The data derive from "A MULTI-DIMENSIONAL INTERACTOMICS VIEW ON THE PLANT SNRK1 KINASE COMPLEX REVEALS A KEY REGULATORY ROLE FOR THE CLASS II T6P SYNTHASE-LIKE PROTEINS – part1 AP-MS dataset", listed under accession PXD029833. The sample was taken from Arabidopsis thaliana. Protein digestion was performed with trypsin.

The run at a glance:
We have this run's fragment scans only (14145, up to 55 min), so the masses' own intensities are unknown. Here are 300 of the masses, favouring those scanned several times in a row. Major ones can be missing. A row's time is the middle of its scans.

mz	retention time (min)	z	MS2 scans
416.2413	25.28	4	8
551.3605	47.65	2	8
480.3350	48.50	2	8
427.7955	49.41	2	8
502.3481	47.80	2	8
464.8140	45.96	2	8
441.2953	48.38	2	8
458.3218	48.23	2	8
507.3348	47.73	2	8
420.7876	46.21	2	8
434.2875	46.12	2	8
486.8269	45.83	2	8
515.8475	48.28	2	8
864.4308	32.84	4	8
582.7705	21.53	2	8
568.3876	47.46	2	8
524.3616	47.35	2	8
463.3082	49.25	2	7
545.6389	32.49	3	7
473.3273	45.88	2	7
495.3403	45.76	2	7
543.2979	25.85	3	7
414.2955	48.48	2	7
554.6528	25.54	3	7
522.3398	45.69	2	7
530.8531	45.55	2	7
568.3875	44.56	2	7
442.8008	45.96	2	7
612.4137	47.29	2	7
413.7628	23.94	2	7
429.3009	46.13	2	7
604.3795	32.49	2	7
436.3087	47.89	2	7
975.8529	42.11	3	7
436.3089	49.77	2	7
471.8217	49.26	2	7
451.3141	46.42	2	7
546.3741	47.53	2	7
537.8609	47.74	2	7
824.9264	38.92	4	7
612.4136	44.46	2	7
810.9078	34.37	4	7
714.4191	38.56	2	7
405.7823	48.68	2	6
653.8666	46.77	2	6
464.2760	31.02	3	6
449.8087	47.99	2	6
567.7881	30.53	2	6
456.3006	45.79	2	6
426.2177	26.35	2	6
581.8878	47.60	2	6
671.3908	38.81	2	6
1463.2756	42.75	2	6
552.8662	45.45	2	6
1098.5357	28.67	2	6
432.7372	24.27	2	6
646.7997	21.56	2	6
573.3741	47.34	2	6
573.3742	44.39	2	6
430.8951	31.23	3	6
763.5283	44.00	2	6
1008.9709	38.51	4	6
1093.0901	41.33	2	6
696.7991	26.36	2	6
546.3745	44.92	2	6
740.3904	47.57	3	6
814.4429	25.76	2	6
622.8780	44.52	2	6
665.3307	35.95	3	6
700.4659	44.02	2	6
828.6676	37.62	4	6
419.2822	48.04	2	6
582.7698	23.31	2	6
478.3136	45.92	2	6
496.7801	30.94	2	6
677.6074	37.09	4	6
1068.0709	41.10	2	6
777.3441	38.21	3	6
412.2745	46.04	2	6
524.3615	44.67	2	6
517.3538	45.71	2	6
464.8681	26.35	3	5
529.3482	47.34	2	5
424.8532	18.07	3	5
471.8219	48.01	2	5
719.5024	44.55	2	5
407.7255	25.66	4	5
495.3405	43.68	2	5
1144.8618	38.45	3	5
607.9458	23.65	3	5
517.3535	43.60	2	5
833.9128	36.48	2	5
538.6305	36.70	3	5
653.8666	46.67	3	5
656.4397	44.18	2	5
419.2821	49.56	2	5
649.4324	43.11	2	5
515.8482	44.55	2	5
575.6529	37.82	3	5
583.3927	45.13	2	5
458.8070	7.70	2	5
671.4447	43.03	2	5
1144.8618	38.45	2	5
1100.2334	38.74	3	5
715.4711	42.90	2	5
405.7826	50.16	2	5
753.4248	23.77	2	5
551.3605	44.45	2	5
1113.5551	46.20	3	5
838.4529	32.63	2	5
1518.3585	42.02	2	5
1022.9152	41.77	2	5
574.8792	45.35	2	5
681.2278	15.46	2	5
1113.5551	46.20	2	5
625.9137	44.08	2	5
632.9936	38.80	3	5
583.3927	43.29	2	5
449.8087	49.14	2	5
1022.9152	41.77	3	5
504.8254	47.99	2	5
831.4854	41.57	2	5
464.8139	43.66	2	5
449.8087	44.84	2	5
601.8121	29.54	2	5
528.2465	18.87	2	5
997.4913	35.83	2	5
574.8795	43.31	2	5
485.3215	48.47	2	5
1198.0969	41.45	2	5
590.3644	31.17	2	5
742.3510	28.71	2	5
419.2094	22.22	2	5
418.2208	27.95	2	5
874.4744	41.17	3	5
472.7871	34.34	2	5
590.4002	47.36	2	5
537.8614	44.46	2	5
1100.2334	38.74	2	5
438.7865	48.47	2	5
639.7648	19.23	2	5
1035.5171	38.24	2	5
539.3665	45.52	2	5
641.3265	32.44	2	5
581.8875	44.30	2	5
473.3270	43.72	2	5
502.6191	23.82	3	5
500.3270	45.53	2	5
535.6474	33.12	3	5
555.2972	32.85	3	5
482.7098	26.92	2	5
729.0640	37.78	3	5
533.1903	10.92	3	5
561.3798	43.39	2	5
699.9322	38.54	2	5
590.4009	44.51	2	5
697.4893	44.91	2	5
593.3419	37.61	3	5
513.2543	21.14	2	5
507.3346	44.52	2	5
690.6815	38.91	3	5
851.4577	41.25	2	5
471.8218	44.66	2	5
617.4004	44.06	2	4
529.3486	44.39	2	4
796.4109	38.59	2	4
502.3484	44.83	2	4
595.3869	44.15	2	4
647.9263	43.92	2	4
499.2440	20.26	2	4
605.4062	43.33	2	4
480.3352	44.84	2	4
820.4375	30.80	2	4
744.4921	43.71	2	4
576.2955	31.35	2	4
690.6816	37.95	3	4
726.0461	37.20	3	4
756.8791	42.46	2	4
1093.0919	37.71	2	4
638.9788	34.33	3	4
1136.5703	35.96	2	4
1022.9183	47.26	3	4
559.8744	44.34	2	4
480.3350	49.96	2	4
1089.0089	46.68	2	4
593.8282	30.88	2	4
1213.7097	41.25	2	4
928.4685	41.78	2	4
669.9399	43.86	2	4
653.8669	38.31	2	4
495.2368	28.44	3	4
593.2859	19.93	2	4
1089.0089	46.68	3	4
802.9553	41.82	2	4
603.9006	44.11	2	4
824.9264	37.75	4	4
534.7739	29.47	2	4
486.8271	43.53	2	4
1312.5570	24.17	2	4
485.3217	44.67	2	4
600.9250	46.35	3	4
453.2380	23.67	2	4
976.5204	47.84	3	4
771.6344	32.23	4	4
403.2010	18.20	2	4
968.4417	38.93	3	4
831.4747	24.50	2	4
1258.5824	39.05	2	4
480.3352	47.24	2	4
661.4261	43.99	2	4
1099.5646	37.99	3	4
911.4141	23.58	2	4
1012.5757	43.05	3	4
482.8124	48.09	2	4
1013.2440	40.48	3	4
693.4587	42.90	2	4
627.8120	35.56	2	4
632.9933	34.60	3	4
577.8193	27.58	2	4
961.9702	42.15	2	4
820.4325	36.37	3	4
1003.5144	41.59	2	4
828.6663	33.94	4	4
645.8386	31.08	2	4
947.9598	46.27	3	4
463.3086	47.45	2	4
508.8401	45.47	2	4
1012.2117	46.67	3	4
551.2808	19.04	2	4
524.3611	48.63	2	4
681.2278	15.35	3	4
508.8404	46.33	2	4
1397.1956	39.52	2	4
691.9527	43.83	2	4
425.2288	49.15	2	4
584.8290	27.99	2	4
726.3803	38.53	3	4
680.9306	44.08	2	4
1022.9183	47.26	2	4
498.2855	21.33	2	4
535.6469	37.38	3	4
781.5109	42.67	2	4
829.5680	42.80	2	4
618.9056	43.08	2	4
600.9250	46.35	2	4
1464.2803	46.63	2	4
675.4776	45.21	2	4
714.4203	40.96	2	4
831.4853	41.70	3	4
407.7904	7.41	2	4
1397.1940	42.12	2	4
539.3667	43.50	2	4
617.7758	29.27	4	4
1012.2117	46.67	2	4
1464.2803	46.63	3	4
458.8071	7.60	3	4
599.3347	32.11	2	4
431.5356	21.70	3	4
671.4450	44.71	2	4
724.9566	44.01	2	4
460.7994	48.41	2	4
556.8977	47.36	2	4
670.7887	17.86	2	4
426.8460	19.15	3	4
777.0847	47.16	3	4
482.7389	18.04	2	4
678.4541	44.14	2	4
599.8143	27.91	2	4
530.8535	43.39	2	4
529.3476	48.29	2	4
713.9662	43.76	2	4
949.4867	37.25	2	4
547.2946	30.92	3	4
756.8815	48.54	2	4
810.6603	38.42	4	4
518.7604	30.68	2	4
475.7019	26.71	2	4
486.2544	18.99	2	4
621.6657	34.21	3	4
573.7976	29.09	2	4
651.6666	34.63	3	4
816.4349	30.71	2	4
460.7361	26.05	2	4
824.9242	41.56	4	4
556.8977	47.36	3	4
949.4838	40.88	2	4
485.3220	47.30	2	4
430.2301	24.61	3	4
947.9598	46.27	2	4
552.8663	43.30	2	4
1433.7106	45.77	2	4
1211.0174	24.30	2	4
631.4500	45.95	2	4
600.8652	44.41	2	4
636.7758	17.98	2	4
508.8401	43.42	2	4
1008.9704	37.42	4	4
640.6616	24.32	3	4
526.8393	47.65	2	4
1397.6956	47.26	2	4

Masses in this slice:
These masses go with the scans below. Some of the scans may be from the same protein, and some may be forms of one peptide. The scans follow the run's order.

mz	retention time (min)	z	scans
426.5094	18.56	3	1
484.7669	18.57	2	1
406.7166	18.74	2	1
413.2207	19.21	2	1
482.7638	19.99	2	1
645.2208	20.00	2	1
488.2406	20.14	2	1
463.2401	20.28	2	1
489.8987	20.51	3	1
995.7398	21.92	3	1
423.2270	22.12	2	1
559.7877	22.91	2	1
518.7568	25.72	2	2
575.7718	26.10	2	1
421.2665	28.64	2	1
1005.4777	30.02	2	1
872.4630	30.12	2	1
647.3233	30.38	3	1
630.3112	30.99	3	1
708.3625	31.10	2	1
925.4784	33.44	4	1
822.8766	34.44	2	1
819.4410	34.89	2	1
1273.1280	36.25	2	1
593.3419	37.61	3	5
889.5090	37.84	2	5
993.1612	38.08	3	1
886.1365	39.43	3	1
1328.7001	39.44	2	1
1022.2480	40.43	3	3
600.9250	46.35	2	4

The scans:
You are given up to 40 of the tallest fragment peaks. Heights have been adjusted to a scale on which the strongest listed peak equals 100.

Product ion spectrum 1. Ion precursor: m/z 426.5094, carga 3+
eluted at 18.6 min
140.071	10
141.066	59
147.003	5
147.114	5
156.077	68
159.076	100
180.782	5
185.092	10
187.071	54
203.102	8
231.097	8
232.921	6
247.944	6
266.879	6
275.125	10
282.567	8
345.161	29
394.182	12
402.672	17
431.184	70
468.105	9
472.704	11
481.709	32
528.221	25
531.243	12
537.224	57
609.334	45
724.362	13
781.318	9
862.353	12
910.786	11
Match: GEETGDGTHTHH, 0.99
Peak annotations: [(156.08, "y1"), (394.18, "y3"), (531.24, "y4"), (345.16, "y6 2+"), (402.67, "y7 2+"), (431.18, "y8 2+"), (481.71, "y9 2+"), (187.07, "b2"), (275.13, "y2-H2O"), (472.70, "y9-H2O 2+"), (537.22, "y10-H2O 2+"), (159.08, "a2"), (203.10, "internal ET-CO"), (231.10, "internal ET")]

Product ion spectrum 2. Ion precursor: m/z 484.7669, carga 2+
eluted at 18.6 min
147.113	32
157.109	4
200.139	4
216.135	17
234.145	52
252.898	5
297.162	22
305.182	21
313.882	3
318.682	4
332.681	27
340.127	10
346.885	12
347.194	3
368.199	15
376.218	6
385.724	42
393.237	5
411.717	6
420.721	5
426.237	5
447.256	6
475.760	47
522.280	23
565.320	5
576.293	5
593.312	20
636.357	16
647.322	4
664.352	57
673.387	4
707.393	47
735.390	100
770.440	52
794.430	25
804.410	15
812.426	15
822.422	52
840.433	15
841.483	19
Match: RHVEAAASK, 0.99
Peak annotations: [(147.11, "y1"), (234.15, "y2"), (305.18, "y3"), (376.22, "y4"), (447.26, "y5"), (576.29, "y6"), (812.43, "y8"), (393.24, "b3"), (522.28, "b4"), (593.31, "b5"), (297.16, "b5 2+"), (664.35, "b6"), (332.68, "b6 2+"), (735.39, "b7"), (368.20, "b7 2+"), (822.42, "b8"), (411.72, "b8 2+"), (216.14, "y2-H2O"), (647.32, "b6-NH3"), (804.41, "b8-H2O"), (565.32, "a5"), (636.36, "a6"), (707.39, "a7"), (794.43, "a8"), (475.76, "prec-H2O 2+")]

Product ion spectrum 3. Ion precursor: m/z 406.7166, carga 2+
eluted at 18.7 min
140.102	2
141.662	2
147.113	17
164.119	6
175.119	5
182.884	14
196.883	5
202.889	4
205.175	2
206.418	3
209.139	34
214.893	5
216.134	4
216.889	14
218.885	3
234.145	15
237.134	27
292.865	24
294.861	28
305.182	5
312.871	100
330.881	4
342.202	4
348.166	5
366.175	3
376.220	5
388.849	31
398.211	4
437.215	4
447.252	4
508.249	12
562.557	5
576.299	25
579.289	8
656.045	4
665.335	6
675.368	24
Compared with scan 2, the neutral mass is about 156.10 Da lighter. Shared peaks include scan 2's y1, y2, y3, y4, y5 and y6. Moved by the same mass: that scan's b3 to 237.13 (b2 here), b4 to 366.18 (b3 here), b5 to 437.22 (b4 here), b6 to 508.25 (b5 here), b7 to 579.29 (b6 here).
Match: HVEAAASK, 0.99
Peak annotations: [(147.11, "y1"), (234.15, "y2"), (305.18, "y3"), (376.22, "y4"), (447.25, "y5"), (576.30, "y6"), (675.37, "y7"), (237.13, "b2"), (366.18, "b3"), (437.22, "b4"), (508.25, "b5"), (579.29, "b6"), (216.13, "y2-H2O"), (348.17, "b3-H2O"), (209.14, "a2")]

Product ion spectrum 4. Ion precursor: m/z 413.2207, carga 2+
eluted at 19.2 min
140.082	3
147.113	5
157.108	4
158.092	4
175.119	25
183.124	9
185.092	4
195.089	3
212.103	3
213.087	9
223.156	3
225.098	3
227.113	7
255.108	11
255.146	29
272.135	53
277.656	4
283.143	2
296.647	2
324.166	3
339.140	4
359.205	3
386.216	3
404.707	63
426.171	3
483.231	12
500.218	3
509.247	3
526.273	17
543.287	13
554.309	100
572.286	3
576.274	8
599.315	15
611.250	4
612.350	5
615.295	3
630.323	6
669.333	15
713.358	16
Match: RDPNAPR, 0.95
Peak annotations: [(175.12, "y1"), (554.31, "y5"), (277.66, "y5 2+"), (669.33, "y6"), (272.14, "b2"), (483.23, "b4"), (157.11, "y1-H2O"), (158.09, "y1-NH3"), (255.15, "y2-NH3"), (255.11, "b2-NH3"), (404.71, "prec-NH3 2+"), (185.09, "internal DP-CO"), (212.10, "internal PN"), (213.09, "internal DP")]

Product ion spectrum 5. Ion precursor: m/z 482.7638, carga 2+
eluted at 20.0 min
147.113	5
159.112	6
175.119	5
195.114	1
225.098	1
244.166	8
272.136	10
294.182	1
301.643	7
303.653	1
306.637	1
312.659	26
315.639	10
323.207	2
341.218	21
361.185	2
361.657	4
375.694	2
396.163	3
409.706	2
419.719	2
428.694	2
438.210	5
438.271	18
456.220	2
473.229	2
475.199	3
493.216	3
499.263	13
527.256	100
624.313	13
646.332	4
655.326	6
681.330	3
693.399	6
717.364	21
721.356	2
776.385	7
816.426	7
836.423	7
Match: RDPSAPPPK, 0.99
Peak annotations: [(147.11, "y1"), (244.17, "y2"), (341.22, "y3"), (438.27, "y4"), (693.40, "y7"), (272.14, "b2"), (456.22, "b4"), (527.26, "b5"), (624.31, "b6"), (312.66, "b6 2+"), (721.36, "b7"), (361.19, "b7 2+"), (409.71, "b8 2+"), (323.21, "y3-H2O"), (438.21, "b4-H2O"), (303.65, "b6-H2O 2+"), (499.26, "a5"), (195.11, "internal PP")]

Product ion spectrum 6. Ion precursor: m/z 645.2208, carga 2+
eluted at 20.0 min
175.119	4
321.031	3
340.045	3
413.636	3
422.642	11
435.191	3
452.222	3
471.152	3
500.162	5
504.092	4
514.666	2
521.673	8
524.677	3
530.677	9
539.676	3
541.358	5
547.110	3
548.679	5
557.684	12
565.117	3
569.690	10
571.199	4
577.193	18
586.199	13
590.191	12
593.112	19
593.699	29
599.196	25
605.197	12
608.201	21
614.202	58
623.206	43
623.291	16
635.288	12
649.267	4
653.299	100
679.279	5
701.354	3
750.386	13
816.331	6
Match: no confident match

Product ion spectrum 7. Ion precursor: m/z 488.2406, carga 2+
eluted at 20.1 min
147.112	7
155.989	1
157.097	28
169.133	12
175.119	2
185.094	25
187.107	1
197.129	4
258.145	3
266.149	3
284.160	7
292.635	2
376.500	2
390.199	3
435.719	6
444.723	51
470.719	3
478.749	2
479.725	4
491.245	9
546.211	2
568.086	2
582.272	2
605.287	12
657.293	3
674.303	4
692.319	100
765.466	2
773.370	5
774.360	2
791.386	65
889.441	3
Match: PSVSTEAER, 0.95
Peak annotations: [(175.12, "y1"), (605.29, "y5"), (692.32, "y6"), (791.39, "y7"), (185.09, "b2"), (284.16, "b3"), (674.30, "y6-H2O"), (773.37, "y7-H2O"), (774.36, "y7-NH3"), (266.15, "b3-H2O"), (157.10, "a2"), (479.73, "prec-NH3 2+"), (187.11, "internal SV")]

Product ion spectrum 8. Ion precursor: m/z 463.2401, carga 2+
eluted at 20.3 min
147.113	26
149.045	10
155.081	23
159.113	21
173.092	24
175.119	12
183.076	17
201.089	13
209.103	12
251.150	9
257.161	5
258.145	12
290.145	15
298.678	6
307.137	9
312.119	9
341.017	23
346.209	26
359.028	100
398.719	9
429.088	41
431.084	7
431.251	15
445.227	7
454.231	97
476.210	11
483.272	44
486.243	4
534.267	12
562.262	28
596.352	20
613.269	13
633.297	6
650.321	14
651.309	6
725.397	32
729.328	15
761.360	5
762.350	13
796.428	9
Match: EAELHAQK, 0.99
Peak annotations: [(147.11, "y1"), (346.21, "y3"), (483.27, "y4"), (596.35, "y5"), (298.68, "y5 2+"), (725.40, "y6"), (796.43, "y7"), (398.72, "y7 2+"), (201.09, "b2"), (651.31, "b6"), (257.16, "y2-H2O"), (258.15, "y2-NH3"), (183.08, "b2-H2O"), (312.12, "b3-H2O"), (562.26, "b5-H2O"), (633.30, "b6-H2O"), (761.36, "b7-H2O"), (762.35, "b7-NH3"), (173.09, "a2"), (454.23, "prec-H2O 2+"), (209.10, "internal HA"), (251.15, "internal LH")]

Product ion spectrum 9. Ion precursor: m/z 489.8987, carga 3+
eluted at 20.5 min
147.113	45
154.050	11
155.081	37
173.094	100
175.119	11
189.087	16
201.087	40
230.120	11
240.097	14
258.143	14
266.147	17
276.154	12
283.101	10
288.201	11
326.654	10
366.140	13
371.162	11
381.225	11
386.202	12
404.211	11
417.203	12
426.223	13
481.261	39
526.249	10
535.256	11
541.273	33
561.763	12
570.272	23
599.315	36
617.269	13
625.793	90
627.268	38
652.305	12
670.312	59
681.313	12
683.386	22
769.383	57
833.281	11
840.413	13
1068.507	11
Match: AEQANNAVEHQEK, 0.99
Peak annotations: [(147.11, "y1"), (276.15, "y2"), (404.21, "y3"), (541.27, "y4"), (670.31, "y5"), (769.38, "y6"), (840.41, "y7"), (1068.51, "y9"), (570.27, "y10 2+"), (201.09, "b2"), (258.14, "y2-H2O"), (386.20, "y3-H2O"), (652.31, "y5-H2O"), (326.65, "y5-H2O 2+"), (526.25, "y9-NH3 2+"), (561.76, "y10-NH3 2+"), (625.79, "y11-NH3 2+"), (173.09, "a2")]

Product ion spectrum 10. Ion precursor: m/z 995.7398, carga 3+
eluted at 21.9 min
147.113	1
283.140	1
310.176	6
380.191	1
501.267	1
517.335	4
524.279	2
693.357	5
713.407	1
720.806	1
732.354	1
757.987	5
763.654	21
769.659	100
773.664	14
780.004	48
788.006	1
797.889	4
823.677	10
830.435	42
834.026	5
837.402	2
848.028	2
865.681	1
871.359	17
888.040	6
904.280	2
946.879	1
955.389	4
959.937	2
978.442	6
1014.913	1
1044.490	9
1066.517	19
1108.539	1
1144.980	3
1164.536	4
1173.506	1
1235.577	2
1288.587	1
Match: unassigned

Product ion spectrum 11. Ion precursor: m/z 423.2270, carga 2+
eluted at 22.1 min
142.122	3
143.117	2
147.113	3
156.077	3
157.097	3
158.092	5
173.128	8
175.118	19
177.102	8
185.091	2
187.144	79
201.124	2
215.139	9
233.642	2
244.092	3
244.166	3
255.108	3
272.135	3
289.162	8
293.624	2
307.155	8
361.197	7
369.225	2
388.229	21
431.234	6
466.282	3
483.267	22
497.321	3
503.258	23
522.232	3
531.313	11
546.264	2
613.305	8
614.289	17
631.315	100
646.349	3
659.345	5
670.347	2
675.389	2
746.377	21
Match: TIQDVNR, 0.90
Peak annotations: [(175.12, "y1"), (289.16, "y2"), (388.23, "y3"), (503.26, "y4"), (631.32, "y5"), (215.14, "b2"), (158.09, "y1-NH3"), (272.14, "y2-NH3"), (613.31, "y5-H2O"), (614.29, "y5-NH3"), (307.16, "y5-H2O 2+"), (187.14, "a2"), (244.09, "internal QD")]

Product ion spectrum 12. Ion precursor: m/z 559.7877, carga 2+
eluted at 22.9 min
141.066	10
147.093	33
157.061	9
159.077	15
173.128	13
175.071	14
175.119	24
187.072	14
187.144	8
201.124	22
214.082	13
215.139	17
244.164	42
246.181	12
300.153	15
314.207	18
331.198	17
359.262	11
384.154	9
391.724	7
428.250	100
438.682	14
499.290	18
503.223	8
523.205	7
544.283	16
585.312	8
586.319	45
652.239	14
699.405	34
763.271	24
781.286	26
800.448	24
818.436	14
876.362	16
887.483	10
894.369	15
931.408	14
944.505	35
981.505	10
Match: SSGSTLSAPPSK, 0.99
Peak annotations: [(331.20, "y3"), (428.25, "y4"), (499.29, "y5"), (586.32, "y6"), (699.41, "y7"), (800.45, "y8"), (887.48, "y9"), (944.51, "y10"), (175.07, "b2"), (391.72, "y8-H2O 2+"), (157.06, "b2-H2O"), (214.08, "b3-H2O"), (141.07, "internal SA-H2O"), (159.08, "internal SA"), (173.13, "internal LS-CO"), (187.14, "internal TL-CO"), (201.12, "internal LS"), (215.14, "internal TL")]

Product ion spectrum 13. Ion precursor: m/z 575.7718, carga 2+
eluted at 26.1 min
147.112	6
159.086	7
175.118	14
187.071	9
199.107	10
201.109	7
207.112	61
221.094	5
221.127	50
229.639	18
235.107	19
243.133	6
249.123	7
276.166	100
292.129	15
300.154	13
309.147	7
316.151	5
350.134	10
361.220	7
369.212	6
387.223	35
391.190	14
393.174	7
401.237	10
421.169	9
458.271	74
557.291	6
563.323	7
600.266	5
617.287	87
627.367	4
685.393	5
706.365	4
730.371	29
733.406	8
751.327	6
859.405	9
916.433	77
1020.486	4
Match: AYGELPEN[+0.9840]TR, 0.99
Peak annotations: [(175.12, "y1"), (276.17, "y2"), (391.19, "y3"), (617.29, "y5"), (309.15, "y5 2+"), (730.37, "y6"), (859.41, "y7"), (916.43, "y8"), (235.11, "b2"), (292.13, "b3"), (421.17, "b4"), (600.27, "y5-NH3"), (207.11, "a2"), (393.17, "a4"), (187.07, "internal GE"), (243.13, "internal EL"), (300.15, "internal GEL"), (350.13, "internal YGE")]

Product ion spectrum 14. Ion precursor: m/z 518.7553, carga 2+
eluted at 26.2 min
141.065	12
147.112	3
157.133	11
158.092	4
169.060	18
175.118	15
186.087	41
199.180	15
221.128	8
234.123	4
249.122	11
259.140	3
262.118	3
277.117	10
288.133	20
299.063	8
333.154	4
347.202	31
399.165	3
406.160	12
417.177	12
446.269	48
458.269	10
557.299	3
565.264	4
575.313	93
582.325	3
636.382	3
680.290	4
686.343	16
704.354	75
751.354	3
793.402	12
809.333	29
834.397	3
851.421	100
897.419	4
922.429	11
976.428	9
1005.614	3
Match: ANFEEVATR, 0.99
Peak annotations: [(175.12, "y1"), (347.20, "y3"), (446.27, "y4"), (575.31, "y5"), (704.35, "y6"), (851.42, "y7"), (186.09, "b2"), (333.15, "b3"), (259.14, "y2-NH3"), (557.30, "y5-H2O"), (686.34, "y6-H2O"), (834.40, "y7-NH3"), (169.06, "b2-NH3"), (158.09, "a2"), (234.12, "internal NF-CO"), (249.12, "internal FE-CO"), (262.12, "internal NF"), (277.12, "internal FE"), (406.16, "internal FEE")]

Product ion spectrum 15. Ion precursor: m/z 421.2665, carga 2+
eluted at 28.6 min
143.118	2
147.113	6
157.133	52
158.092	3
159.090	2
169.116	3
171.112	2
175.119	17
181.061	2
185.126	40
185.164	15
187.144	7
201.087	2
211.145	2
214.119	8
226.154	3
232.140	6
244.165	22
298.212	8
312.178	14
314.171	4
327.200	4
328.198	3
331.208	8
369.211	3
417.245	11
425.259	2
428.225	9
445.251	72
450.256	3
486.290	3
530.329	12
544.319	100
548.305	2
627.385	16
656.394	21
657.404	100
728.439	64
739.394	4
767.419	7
Match: LAIVNVGR, 0.99
Peak annotations: [(175.12, "y1"), (232.14, "y2"), (331.21, "y3"), (445.25, "y4"), (544.32, "y5"), (657.40, "y6"), (728.44, "y7"), (185.13, "b2"), (298.21, "b3"), (158.09, "y1-NH3"), (428.23, "y4-NH3"), (157.13, "a2"), (214.12, "internal VN"), (327.20, "internal IVN")]

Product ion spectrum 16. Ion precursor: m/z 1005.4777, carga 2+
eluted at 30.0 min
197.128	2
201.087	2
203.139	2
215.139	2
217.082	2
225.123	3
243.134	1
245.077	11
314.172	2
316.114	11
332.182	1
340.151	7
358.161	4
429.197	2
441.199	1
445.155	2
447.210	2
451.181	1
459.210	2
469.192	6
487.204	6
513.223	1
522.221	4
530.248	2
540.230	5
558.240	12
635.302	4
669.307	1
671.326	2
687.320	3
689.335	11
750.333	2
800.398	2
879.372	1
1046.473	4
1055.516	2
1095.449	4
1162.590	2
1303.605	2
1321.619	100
Match: no peptide assigned

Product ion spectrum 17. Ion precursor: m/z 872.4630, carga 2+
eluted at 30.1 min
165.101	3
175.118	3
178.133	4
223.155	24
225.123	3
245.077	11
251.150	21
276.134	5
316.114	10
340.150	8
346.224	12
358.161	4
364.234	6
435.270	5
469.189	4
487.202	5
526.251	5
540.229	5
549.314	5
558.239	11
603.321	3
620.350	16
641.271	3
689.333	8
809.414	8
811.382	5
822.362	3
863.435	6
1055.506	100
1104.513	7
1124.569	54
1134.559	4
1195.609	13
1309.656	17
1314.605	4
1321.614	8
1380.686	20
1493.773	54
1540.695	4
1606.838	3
Match: HILANAPFAPSSVTYR, 0.99
Peak annotations: [(175.12, "y1"), (809.41, "y7"), (1124.57, "y10"), (1195.61, "y11"), (1309.66, "y12"), (1380.69, "y13"), (1493.77, "y14"), (251.15, "b2"), (364.23, "b3"), (435.27, "b4"), (549.31, "b5"), (620.35, "b6"), (346.22, "b3-H2O"), (603.32, "b6-NH3"), (223.16, "a2")]

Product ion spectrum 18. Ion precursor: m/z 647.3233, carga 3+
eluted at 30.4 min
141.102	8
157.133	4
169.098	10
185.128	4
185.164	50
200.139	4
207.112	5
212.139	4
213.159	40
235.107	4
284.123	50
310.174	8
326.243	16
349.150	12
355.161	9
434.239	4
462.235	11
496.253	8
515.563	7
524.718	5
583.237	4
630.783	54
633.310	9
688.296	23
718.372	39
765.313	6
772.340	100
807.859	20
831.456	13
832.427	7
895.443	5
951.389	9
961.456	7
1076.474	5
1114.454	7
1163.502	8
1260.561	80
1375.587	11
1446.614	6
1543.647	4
Match: VILAPADPSDEAQHWYK, 0.99
Peak annotations: [(310.17, "y2"), (496.25, "y3"), (633.31, "y4"), (961.46, "y7"), (1076.47, "y8"), (1163.50, "y9"), (1260.56, "y10"), (630.78, "y10 2+"), (1375.59, "y11"), (688.30, "y11 2+"), (1446.61, "y12"), (772.34, "y13 2+"), (807.86, "y14 2+"), (213.16, "b2"), (326.24, "b3"), (185.16, "a2"), (141.10, "internal AP-CO"), (157.13, "internal LA-CO"), (169.10, "internal AP"), (185.13, "internal LA"), (284.12, "internal PAD"), (355.16, "internal APAD"), (583.24, "internal PADPSD")]

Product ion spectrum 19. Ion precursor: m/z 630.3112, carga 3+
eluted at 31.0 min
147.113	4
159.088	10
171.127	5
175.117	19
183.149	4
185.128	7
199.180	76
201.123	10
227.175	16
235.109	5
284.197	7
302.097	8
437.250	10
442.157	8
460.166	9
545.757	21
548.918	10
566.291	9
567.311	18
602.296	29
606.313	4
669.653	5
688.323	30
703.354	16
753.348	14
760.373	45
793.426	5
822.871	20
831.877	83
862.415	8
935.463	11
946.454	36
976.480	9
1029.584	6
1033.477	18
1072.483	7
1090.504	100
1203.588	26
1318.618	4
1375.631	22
Match: LIGTEGDIGSWGHEYVR, 0.99
Peak annotations: [(175.12, "y1"), (437.25, "y3"), (566.29, "y4"), (703.35, "y5"), (760.37, "y6"), (946.45, "y7"), (1033.48, "y8"), (1090.50, "y9"), (545.76, "y9 2+"), (1203.59, "y10"), (602.30, "y10 2+"), (1318.62, "y11"), (1375.63, "y12"), (688.32, "y12 2+"), (831.88, "y15 2+"), (227.18, "b2"), (284.20, "b3"), (822.87, "y15-H2O 2+"), (199.18, "a2"), (302.10, "internal EGD")]

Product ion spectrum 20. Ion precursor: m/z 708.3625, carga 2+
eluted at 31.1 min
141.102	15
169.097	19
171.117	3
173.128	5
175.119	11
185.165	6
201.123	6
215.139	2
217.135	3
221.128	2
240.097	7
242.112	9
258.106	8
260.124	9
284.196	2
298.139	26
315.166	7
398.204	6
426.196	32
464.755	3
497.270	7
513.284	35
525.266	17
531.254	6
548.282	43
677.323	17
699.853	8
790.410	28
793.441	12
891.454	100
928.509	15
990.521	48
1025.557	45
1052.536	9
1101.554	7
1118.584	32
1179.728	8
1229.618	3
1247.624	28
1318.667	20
Match: PAEQVTLEPFER, 0.99
Peak annotations: [(175.12, "y1"), (548.28, "y4"), (677.32, "y5"), (790.41, "y6"), (891.45, "y7"), (990.52, "y8"), (1118.58, "y9"), (1247.62, "y10"), (1318.67, "y11"), (169.10, "b2"), (298.14, "b3"), (426.20, "b4"), (525.27, "b5"), (531.25, "y4-NH3"), (1101.55, "y9-NH3"), (1229.62, "y10-H2O"), (141.10, "a2"), (398.20, "a4"), (497.27, "a5"), (699.85, "prec-NH3 2+"), (173.13, "internal VT-CO"), (201.12, "internal VT"), (215.14, "internal TL"), (240.10, "internal EQ-H2O"), (258.11, "internal EQ")]

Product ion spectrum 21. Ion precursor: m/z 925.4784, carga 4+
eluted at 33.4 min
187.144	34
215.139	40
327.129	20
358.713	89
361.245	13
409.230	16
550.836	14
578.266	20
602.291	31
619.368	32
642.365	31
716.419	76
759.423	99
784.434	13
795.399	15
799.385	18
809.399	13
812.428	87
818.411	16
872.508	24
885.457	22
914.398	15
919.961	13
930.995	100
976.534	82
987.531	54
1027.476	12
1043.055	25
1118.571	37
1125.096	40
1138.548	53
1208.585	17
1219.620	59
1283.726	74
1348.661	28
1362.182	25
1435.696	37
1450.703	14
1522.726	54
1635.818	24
Match: YPNLNPIPNDPSQFQIPQNHTPPIPYPPIPHR, 0.90
Peak annotations: [(409.23, "y3"), (619.37, "y5"), (716.42, "y6"), (358.71, "y6 2+"), (976.53, "y8"), (1283.73, "y11"), (642.37, "y11 2+"), (931.00, "y16 2+"), (987.53, "y17 2+"), (1125.10, "y19 2+"), (602.29, "b5"), (812.43, "b7"), (1138.55, "b10"), (1450.70, "b13"), (1208.59, "b21 2+"), (1362.18, "b24 2+"), (1043.06, "y18-NH3 2+"), (795.40, "b7-NH3"), (784.43, "a7"), (327.13, "internal PND"), (578.27, "internal PQNHT")]

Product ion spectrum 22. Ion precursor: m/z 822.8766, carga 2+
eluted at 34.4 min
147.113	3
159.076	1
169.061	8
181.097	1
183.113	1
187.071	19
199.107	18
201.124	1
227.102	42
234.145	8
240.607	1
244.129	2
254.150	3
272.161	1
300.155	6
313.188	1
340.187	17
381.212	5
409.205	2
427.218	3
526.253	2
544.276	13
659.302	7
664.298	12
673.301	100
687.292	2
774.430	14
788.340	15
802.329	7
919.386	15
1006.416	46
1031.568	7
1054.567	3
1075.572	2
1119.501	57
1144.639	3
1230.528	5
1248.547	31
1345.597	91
Match: EGIPELSMEDYFSK, 0.99
Peak annotations: [(147.11, "y1"), (234.15, "y2"), (381.21, "y3"), (544.28, "y4"), (659.30, "y5"), (788.34, "y6"), (919.39, "y7"), (1006.42, "y8"), (1119.50, "y9"), (1248.55, "y10"), (1345.60, "y11"), (673.30, "y11 2+"), (187.07, "b2"), (300.16, "b3"), (526.25, "b5"), (1230.53, "y10-H2O"), (664.30, "y11-H2O 2+"), (169.06, "b2-H2O"), (159.08, "a2"), (272.16, "a3"), (183.11, "internal LS-H2O"), (199.11, "internal PE-CO"), (201.12, "internal LS"), (227.10, "internal PE"), (340.19, "internal IPE"), (427.22, "internal PELS")]

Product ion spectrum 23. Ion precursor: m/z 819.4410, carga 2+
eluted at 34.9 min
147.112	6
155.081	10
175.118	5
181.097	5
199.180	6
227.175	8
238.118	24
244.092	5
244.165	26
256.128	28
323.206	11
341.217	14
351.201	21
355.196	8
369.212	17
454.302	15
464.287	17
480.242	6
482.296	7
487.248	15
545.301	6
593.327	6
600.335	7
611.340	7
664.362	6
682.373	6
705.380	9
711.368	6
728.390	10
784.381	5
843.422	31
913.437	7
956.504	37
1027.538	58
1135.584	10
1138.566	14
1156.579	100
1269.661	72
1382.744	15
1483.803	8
Match: GPTLLEALDQINEPK, 0.99
Peak annotations: [(147.11, "y1"), (244.17, "y2"), (487.25, "y4"), (600.34, "y5"), (728.39, "y6"), (843.42, "y7"), (956.50, "y8"), (1027.54, "y9"), (1156.58, "y10"), (1269.66, "y11"), (1382.74, "y12"), (1483.80, "y13"), (155.08, "b2"), (256.13, "b3"), (369.21, "b4"), (482.30, "b5"), (611.34, "b6"), (682.37, "b7"), (355.20, "y3-H2O"), (711.37, "y6-NH3"), (1138.57, "y10-H2O"), (238.12, "b3-H2O"), (351.20, "b4-H2O"), (464.29, "b5-H2O"), (593.33, "b6-H2O"), (664.36, "b7-H2O"), (341.22, "a4"), (454.30, "a5"), (199.18, "internal LL-CO"), (227.18, "internal LL"), (244.09, "internal DQ")]

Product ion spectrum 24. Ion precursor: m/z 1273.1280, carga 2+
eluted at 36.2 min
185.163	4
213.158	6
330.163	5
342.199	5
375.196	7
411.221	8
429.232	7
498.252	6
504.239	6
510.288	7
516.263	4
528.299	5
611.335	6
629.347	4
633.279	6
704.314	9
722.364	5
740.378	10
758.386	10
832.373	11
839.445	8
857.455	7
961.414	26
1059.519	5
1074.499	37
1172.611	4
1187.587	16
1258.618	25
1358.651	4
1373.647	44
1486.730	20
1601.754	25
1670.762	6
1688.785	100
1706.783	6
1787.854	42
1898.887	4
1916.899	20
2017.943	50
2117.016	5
Match: VLESVTEVSDIDAIIEQAEEAER, 0.99
Peak annotations: [(375.20, "y3"), (504.24, "y4"), (633.28, "y5"), (704.31, "y6"), (832.37, "y7"), (961.41, "y8"), (1074.50, "y9"), (1187.59, "y10"), (1258.62, "y11"), (1373.65, "y12"), (1486.73, "y13"), (1601.75, "y14"), (1688.79, "y15"), (1787.85, "y16"), (1916.90, "y17"), (2017.94, "y18"), (2117.02, "y19"), (213.16, "b2"), (342.20, "b3"), (429.23, "b4"), (528.30, "b5"), (629.35, "b6"), (758.39, "b7"), (857.46, "b8"), (1059.52, "b10"), (1358.65, "b13"), (1670.76, "y15-H2O"), (1898.89, "y17-H2O"), (411.22, "b4-H2O"), (510.29, "b5-H2O"), (611.34, "b6-H2O"), (740.38, "b7-H2O"), (839.45, "b8-H2O"), (185.16, "a2"), (330.16, "internal LES")]

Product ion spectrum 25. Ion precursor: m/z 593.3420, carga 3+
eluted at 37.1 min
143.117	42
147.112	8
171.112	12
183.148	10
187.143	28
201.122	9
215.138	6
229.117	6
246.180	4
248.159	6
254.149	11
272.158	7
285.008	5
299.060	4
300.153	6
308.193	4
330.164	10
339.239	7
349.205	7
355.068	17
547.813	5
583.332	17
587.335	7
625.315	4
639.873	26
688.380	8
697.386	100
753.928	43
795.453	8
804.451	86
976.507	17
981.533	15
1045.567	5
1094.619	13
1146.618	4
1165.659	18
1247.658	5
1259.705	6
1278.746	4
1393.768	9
Match: unknown

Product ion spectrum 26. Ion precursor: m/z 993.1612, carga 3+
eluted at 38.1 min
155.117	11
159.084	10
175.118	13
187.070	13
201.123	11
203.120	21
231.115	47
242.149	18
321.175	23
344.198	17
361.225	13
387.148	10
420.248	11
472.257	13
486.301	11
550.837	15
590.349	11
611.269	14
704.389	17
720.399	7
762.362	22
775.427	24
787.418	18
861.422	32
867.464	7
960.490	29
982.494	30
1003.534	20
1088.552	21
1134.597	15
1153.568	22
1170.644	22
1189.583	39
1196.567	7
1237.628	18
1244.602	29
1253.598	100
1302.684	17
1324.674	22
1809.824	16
Match: GEEAPSLGLDQVLDDLSSFDLANGLVSSK as its M+1 isotope, 0.90
Peak annotations: [(321.18, "y3"), (420.25, "y4"), (590.35, "y6"), (704.39, "y7"), (775.43, "y8"), (1003.53, "y10"), (1237.63, "y12"), (1324.67, "y13"), (187.07, "b2"), (387.15, "b4"), (1196.57, "b12"), (1809.82, "b18-NH3")]

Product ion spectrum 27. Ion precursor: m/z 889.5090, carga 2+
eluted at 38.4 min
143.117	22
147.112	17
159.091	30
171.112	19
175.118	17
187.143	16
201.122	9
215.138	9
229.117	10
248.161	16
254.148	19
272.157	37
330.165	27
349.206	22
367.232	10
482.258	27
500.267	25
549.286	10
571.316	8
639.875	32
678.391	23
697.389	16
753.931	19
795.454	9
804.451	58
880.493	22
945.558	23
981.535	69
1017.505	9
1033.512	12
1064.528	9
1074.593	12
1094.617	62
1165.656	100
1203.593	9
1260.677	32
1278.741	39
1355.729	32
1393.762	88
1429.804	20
Match: GITIDIALWK[+42.0470]FETTK, 0.85
Peak annotations: [(147.11, "y1"), (248.16, "y2"), (349.21, "y3"), (795.45, "y6"), (981.54, "y7"), (1094.62, "y8"), (1165.66, "y9"), (1278.74, "y10"), (639.88, "y10 2+"), (1393.76, "y11"), (697.39, "y11 2+"), (753.93, "y12 2+"), (804.45, "y13 2+"), (171.11, "b2"), (272.16, "b3"), (500.27, "b5"), (1429.80, "b12"), (254.15, "b3-H2O"), (367.23, "b4-H2O"), (482.26, "b5-H2O"), (143.12, "a2"), (880.49, "prec-H2O 2+"), (187.14, "internal IT-CO"), (201.12, "internal ID-CO"), (215.14, "internal IT"), (229.12, "internal ID"), (330.17, "internal TID"), (159.09, "Imm-W")]

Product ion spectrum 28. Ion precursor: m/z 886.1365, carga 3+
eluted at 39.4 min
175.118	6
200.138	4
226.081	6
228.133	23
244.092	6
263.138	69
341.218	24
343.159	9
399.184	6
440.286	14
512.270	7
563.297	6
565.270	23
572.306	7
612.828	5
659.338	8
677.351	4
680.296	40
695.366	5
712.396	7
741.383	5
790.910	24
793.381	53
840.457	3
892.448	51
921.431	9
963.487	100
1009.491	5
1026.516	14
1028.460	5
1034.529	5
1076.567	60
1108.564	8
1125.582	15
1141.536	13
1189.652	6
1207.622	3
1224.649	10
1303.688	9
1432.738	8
Match: LNLVSNAQGEVVENLLAVLDNFER, 0.99
Peak annotations: [(175.12, "y1"), (565.27, "y4"), (680.30, "y5"), (793.38, "y6"), (892.45, "y7"), (963.49, "y8"), (1076.57, "y9"), (1189.65, "y10"), (1303.69, "y11"), (1432.74, "y12"), (228.13, "b2"), (341.22, "b3"), (440.29, "b4"), (712.40, "b7"), (840.46, "b8"), (1026.52, "b10"), (1125.58, "b11"), (1224.65, "b12"), (695.37, "b7-NH3"), (1009.49, "b10-NH3"), (1108.56, "b11-NH3"), (1207.62, "b12-NH3"), (200.14, "a2"), (226.08, "internal EN-H2O"), (244.09, "internal EN"), (343.16, "internal VEN")]

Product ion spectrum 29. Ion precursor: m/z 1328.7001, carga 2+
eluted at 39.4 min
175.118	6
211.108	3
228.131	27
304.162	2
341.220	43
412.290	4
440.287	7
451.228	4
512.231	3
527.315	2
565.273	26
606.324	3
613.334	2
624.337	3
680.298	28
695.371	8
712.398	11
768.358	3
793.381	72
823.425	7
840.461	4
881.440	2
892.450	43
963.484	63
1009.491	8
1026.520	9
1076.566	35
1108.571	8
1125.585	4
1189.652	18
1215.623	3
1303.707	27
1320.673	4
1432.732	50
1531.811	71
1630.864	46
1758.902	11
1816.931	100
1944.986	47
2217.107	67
The same neutral mass as scan 28, in a different charge state and at about the same time. Shared peaks include that scan's y5, y6, y7, y8, y9, y10, y11 and y12.
Match: LNLVSNAQGEVVENLLAVLDNFER, 0.99
Peak annotations: [(175.12, "y1"), (304.16, "y2"), (451.23, "y3"), (565.27, "y4"), (680.30, "y5"), (793.38, "y6"), (892.45, "y7"), (963.48, "y8"), (1076.57, "y9"), (1189.65, "y10"), (1303.71, "y11"), (1432.73, "y12"), (1531.81, "y13"), (1630.86, "y14"), (1816.93, "y16"), (1944.99, "y17"), (2217.11, "y20"), (228.13, "b2"), (341.22, "b3"), (440.29, "b4"), (527.32, "b5"), (712.40, "b7"), (840.46, "b8"), (1026.52, "b10"), (1125.59, "b11"), (211.11, "b2-NH3"), (624.34, "b6-NH3"), (695.37, "b7-NH3"), (823.43, "b8-NH3"), (1009.49, "b10-NH3"), (1108.57, "b11-NH3"), (412.29, "a4")]

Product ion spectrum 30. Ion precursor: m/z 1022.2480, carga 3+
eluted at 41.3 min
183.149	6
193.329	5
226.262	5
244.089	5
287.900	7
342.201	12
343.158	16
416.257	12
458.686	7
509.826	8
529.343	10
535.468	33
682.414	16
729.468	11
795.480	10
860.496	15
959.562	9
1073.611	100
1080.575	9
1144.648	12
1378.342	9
Match: VQDLLLLDVTPLSLGLETAGGVMTVLIQR, 0.90
Peak annotations: [(416.26, "y3"), (529.34, "y4"), (729.47, "y6"), (860.50, "y7"), (959.56, "y8"), (1073.61, "y10"), (1144.65, "y11"), (343.16, "b3"), (682.41, "b6"), (795.48, "b7"), (342.20, "internal DLL")]

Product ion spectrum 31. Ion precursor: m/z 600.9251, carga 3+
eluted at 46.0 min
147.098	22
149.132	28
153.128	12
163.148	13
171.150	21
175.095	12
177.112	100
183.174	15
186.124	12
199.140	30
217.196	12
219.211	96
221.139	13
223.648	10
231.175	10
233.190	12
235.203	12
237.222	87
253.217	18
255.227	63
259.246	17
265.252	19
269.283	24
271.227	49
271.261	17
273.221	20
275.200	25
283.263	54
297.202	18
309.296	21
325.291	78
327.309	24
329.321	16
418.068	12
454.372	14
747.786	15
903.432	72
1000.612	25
Match: none found

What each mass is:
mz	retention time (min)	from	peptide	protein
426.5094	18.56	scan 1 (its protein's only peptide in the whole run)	GEETGDGTHTHH	At3g62790 (rests on one peptide)
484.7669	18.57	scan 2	RHVEAAASK	SKP1A
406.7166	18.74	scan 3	HVEAAASK	SKP1A
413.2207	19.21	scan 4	RDPNAPR	GRP23
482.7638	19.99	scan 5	RDPSAPPPK	GRP23
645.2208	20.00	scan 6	not assigned	-
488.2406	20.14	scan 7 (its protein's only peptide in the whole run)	PSVSTEAER	B3GALT3 (rests on one peptide)
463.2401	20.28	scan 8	EAELHAQK	HSP70-10
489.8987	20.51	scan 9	AEQANNAVEHQEK	TCP8
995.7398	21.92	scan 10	not assigned	-
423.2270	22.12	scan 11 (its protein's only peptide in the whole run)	TIQDVNR	LUX (rests on one peptide)
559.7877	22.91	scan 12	SSGSTLSAPPSK	TCP8
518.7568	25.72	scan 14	ANFEEVATR	PIN1
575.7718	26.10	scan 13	AYGELPEN[+0.9840]TR	MXH1.2
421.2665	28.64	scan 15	LAIVNVGR	RPN11
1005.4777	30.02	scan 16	not assigned	-
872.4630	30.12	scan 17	HILANAPFAPSSVTYR	GRP23
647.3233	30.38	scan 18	VILAPADPSDEAQHWYK	EULS3
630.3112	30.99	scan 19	LIGTEGDIGSWGHEYVR	RPN1A
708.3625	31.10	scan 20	PAEQVTLEPFER	FIB1 (or a close relative)
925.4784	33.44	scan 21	YPNLNPIPNDPSQFQIPQNHTPPIPYPPIPHR	GRP23
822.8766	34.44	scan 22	EGIPELSMEDYFSK	SCI1
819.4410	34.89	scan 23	GPTLLEALDQINEPK	A1
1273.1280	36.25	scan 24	VLESVTEVSDIDAIIEQAEEAER	LSG1-1 (or a close relative)
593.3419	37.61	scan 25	not assigned	-
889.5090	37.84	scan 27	GITIDIALWK[+42.0470]FETTK	A1
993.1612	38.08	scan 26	GEEAPSLGLDQVLDDLSSFDLANGLVSSK as its M+1 isotope	LSG1-1
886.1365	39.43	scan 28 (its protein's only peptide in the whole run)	LNLVSNAQGEVVENLLAVLDNFER	GrpE protein homolog (Q9XQC7) (rests on one peptide)
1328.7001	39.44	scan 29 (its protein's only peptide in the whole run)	LNLVSNAQGEVVENLLAVLDNFER	GrpE protein homolog (Q9XQC7) (rests on one peptide)
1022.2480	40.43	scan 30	VQDLLLLDVTPLSLGLETAGGVMTVLIQR	HSP70-3
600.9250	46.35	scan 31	likely an ethoxylated polymer, in a series with steps of C2H4O	-

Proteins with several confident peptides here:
- Scans 2 and 3: 2 peptides of SKP1-like protein 1A (SKP1A, Q39255). These scans cover residues 61-69 of its 160 residues.
- Scans 4, 5, 17 and 21: 4 peptides of Pentatricopeptide repeat-containing protein At1g10270 (GRP23, Q9SY69). These scans cover residues 55-86, 118-133 and 241-256 of its 913 residues.
- Scans 9 and 12: 2 peptides of Transcription factor TCP8 (TCP8, Q9C518). These scans cover residues 133-144 and 370-382 of its 401 residues.
- Scans 23 and 27: 2 peptides of Elongation factor 1-alpha 1 (A1, P0DH99). These scans cover residues 70-84 and 213-227 of its 449 residues.
- Scans 24 and 26: 2 peptides of GTPase LSG1-1 (LSG1-1, Q9SHS8). These scans cover residues 38-60 and 498-526 of its 537 residues. 1 of the peptides could also come from a close relative.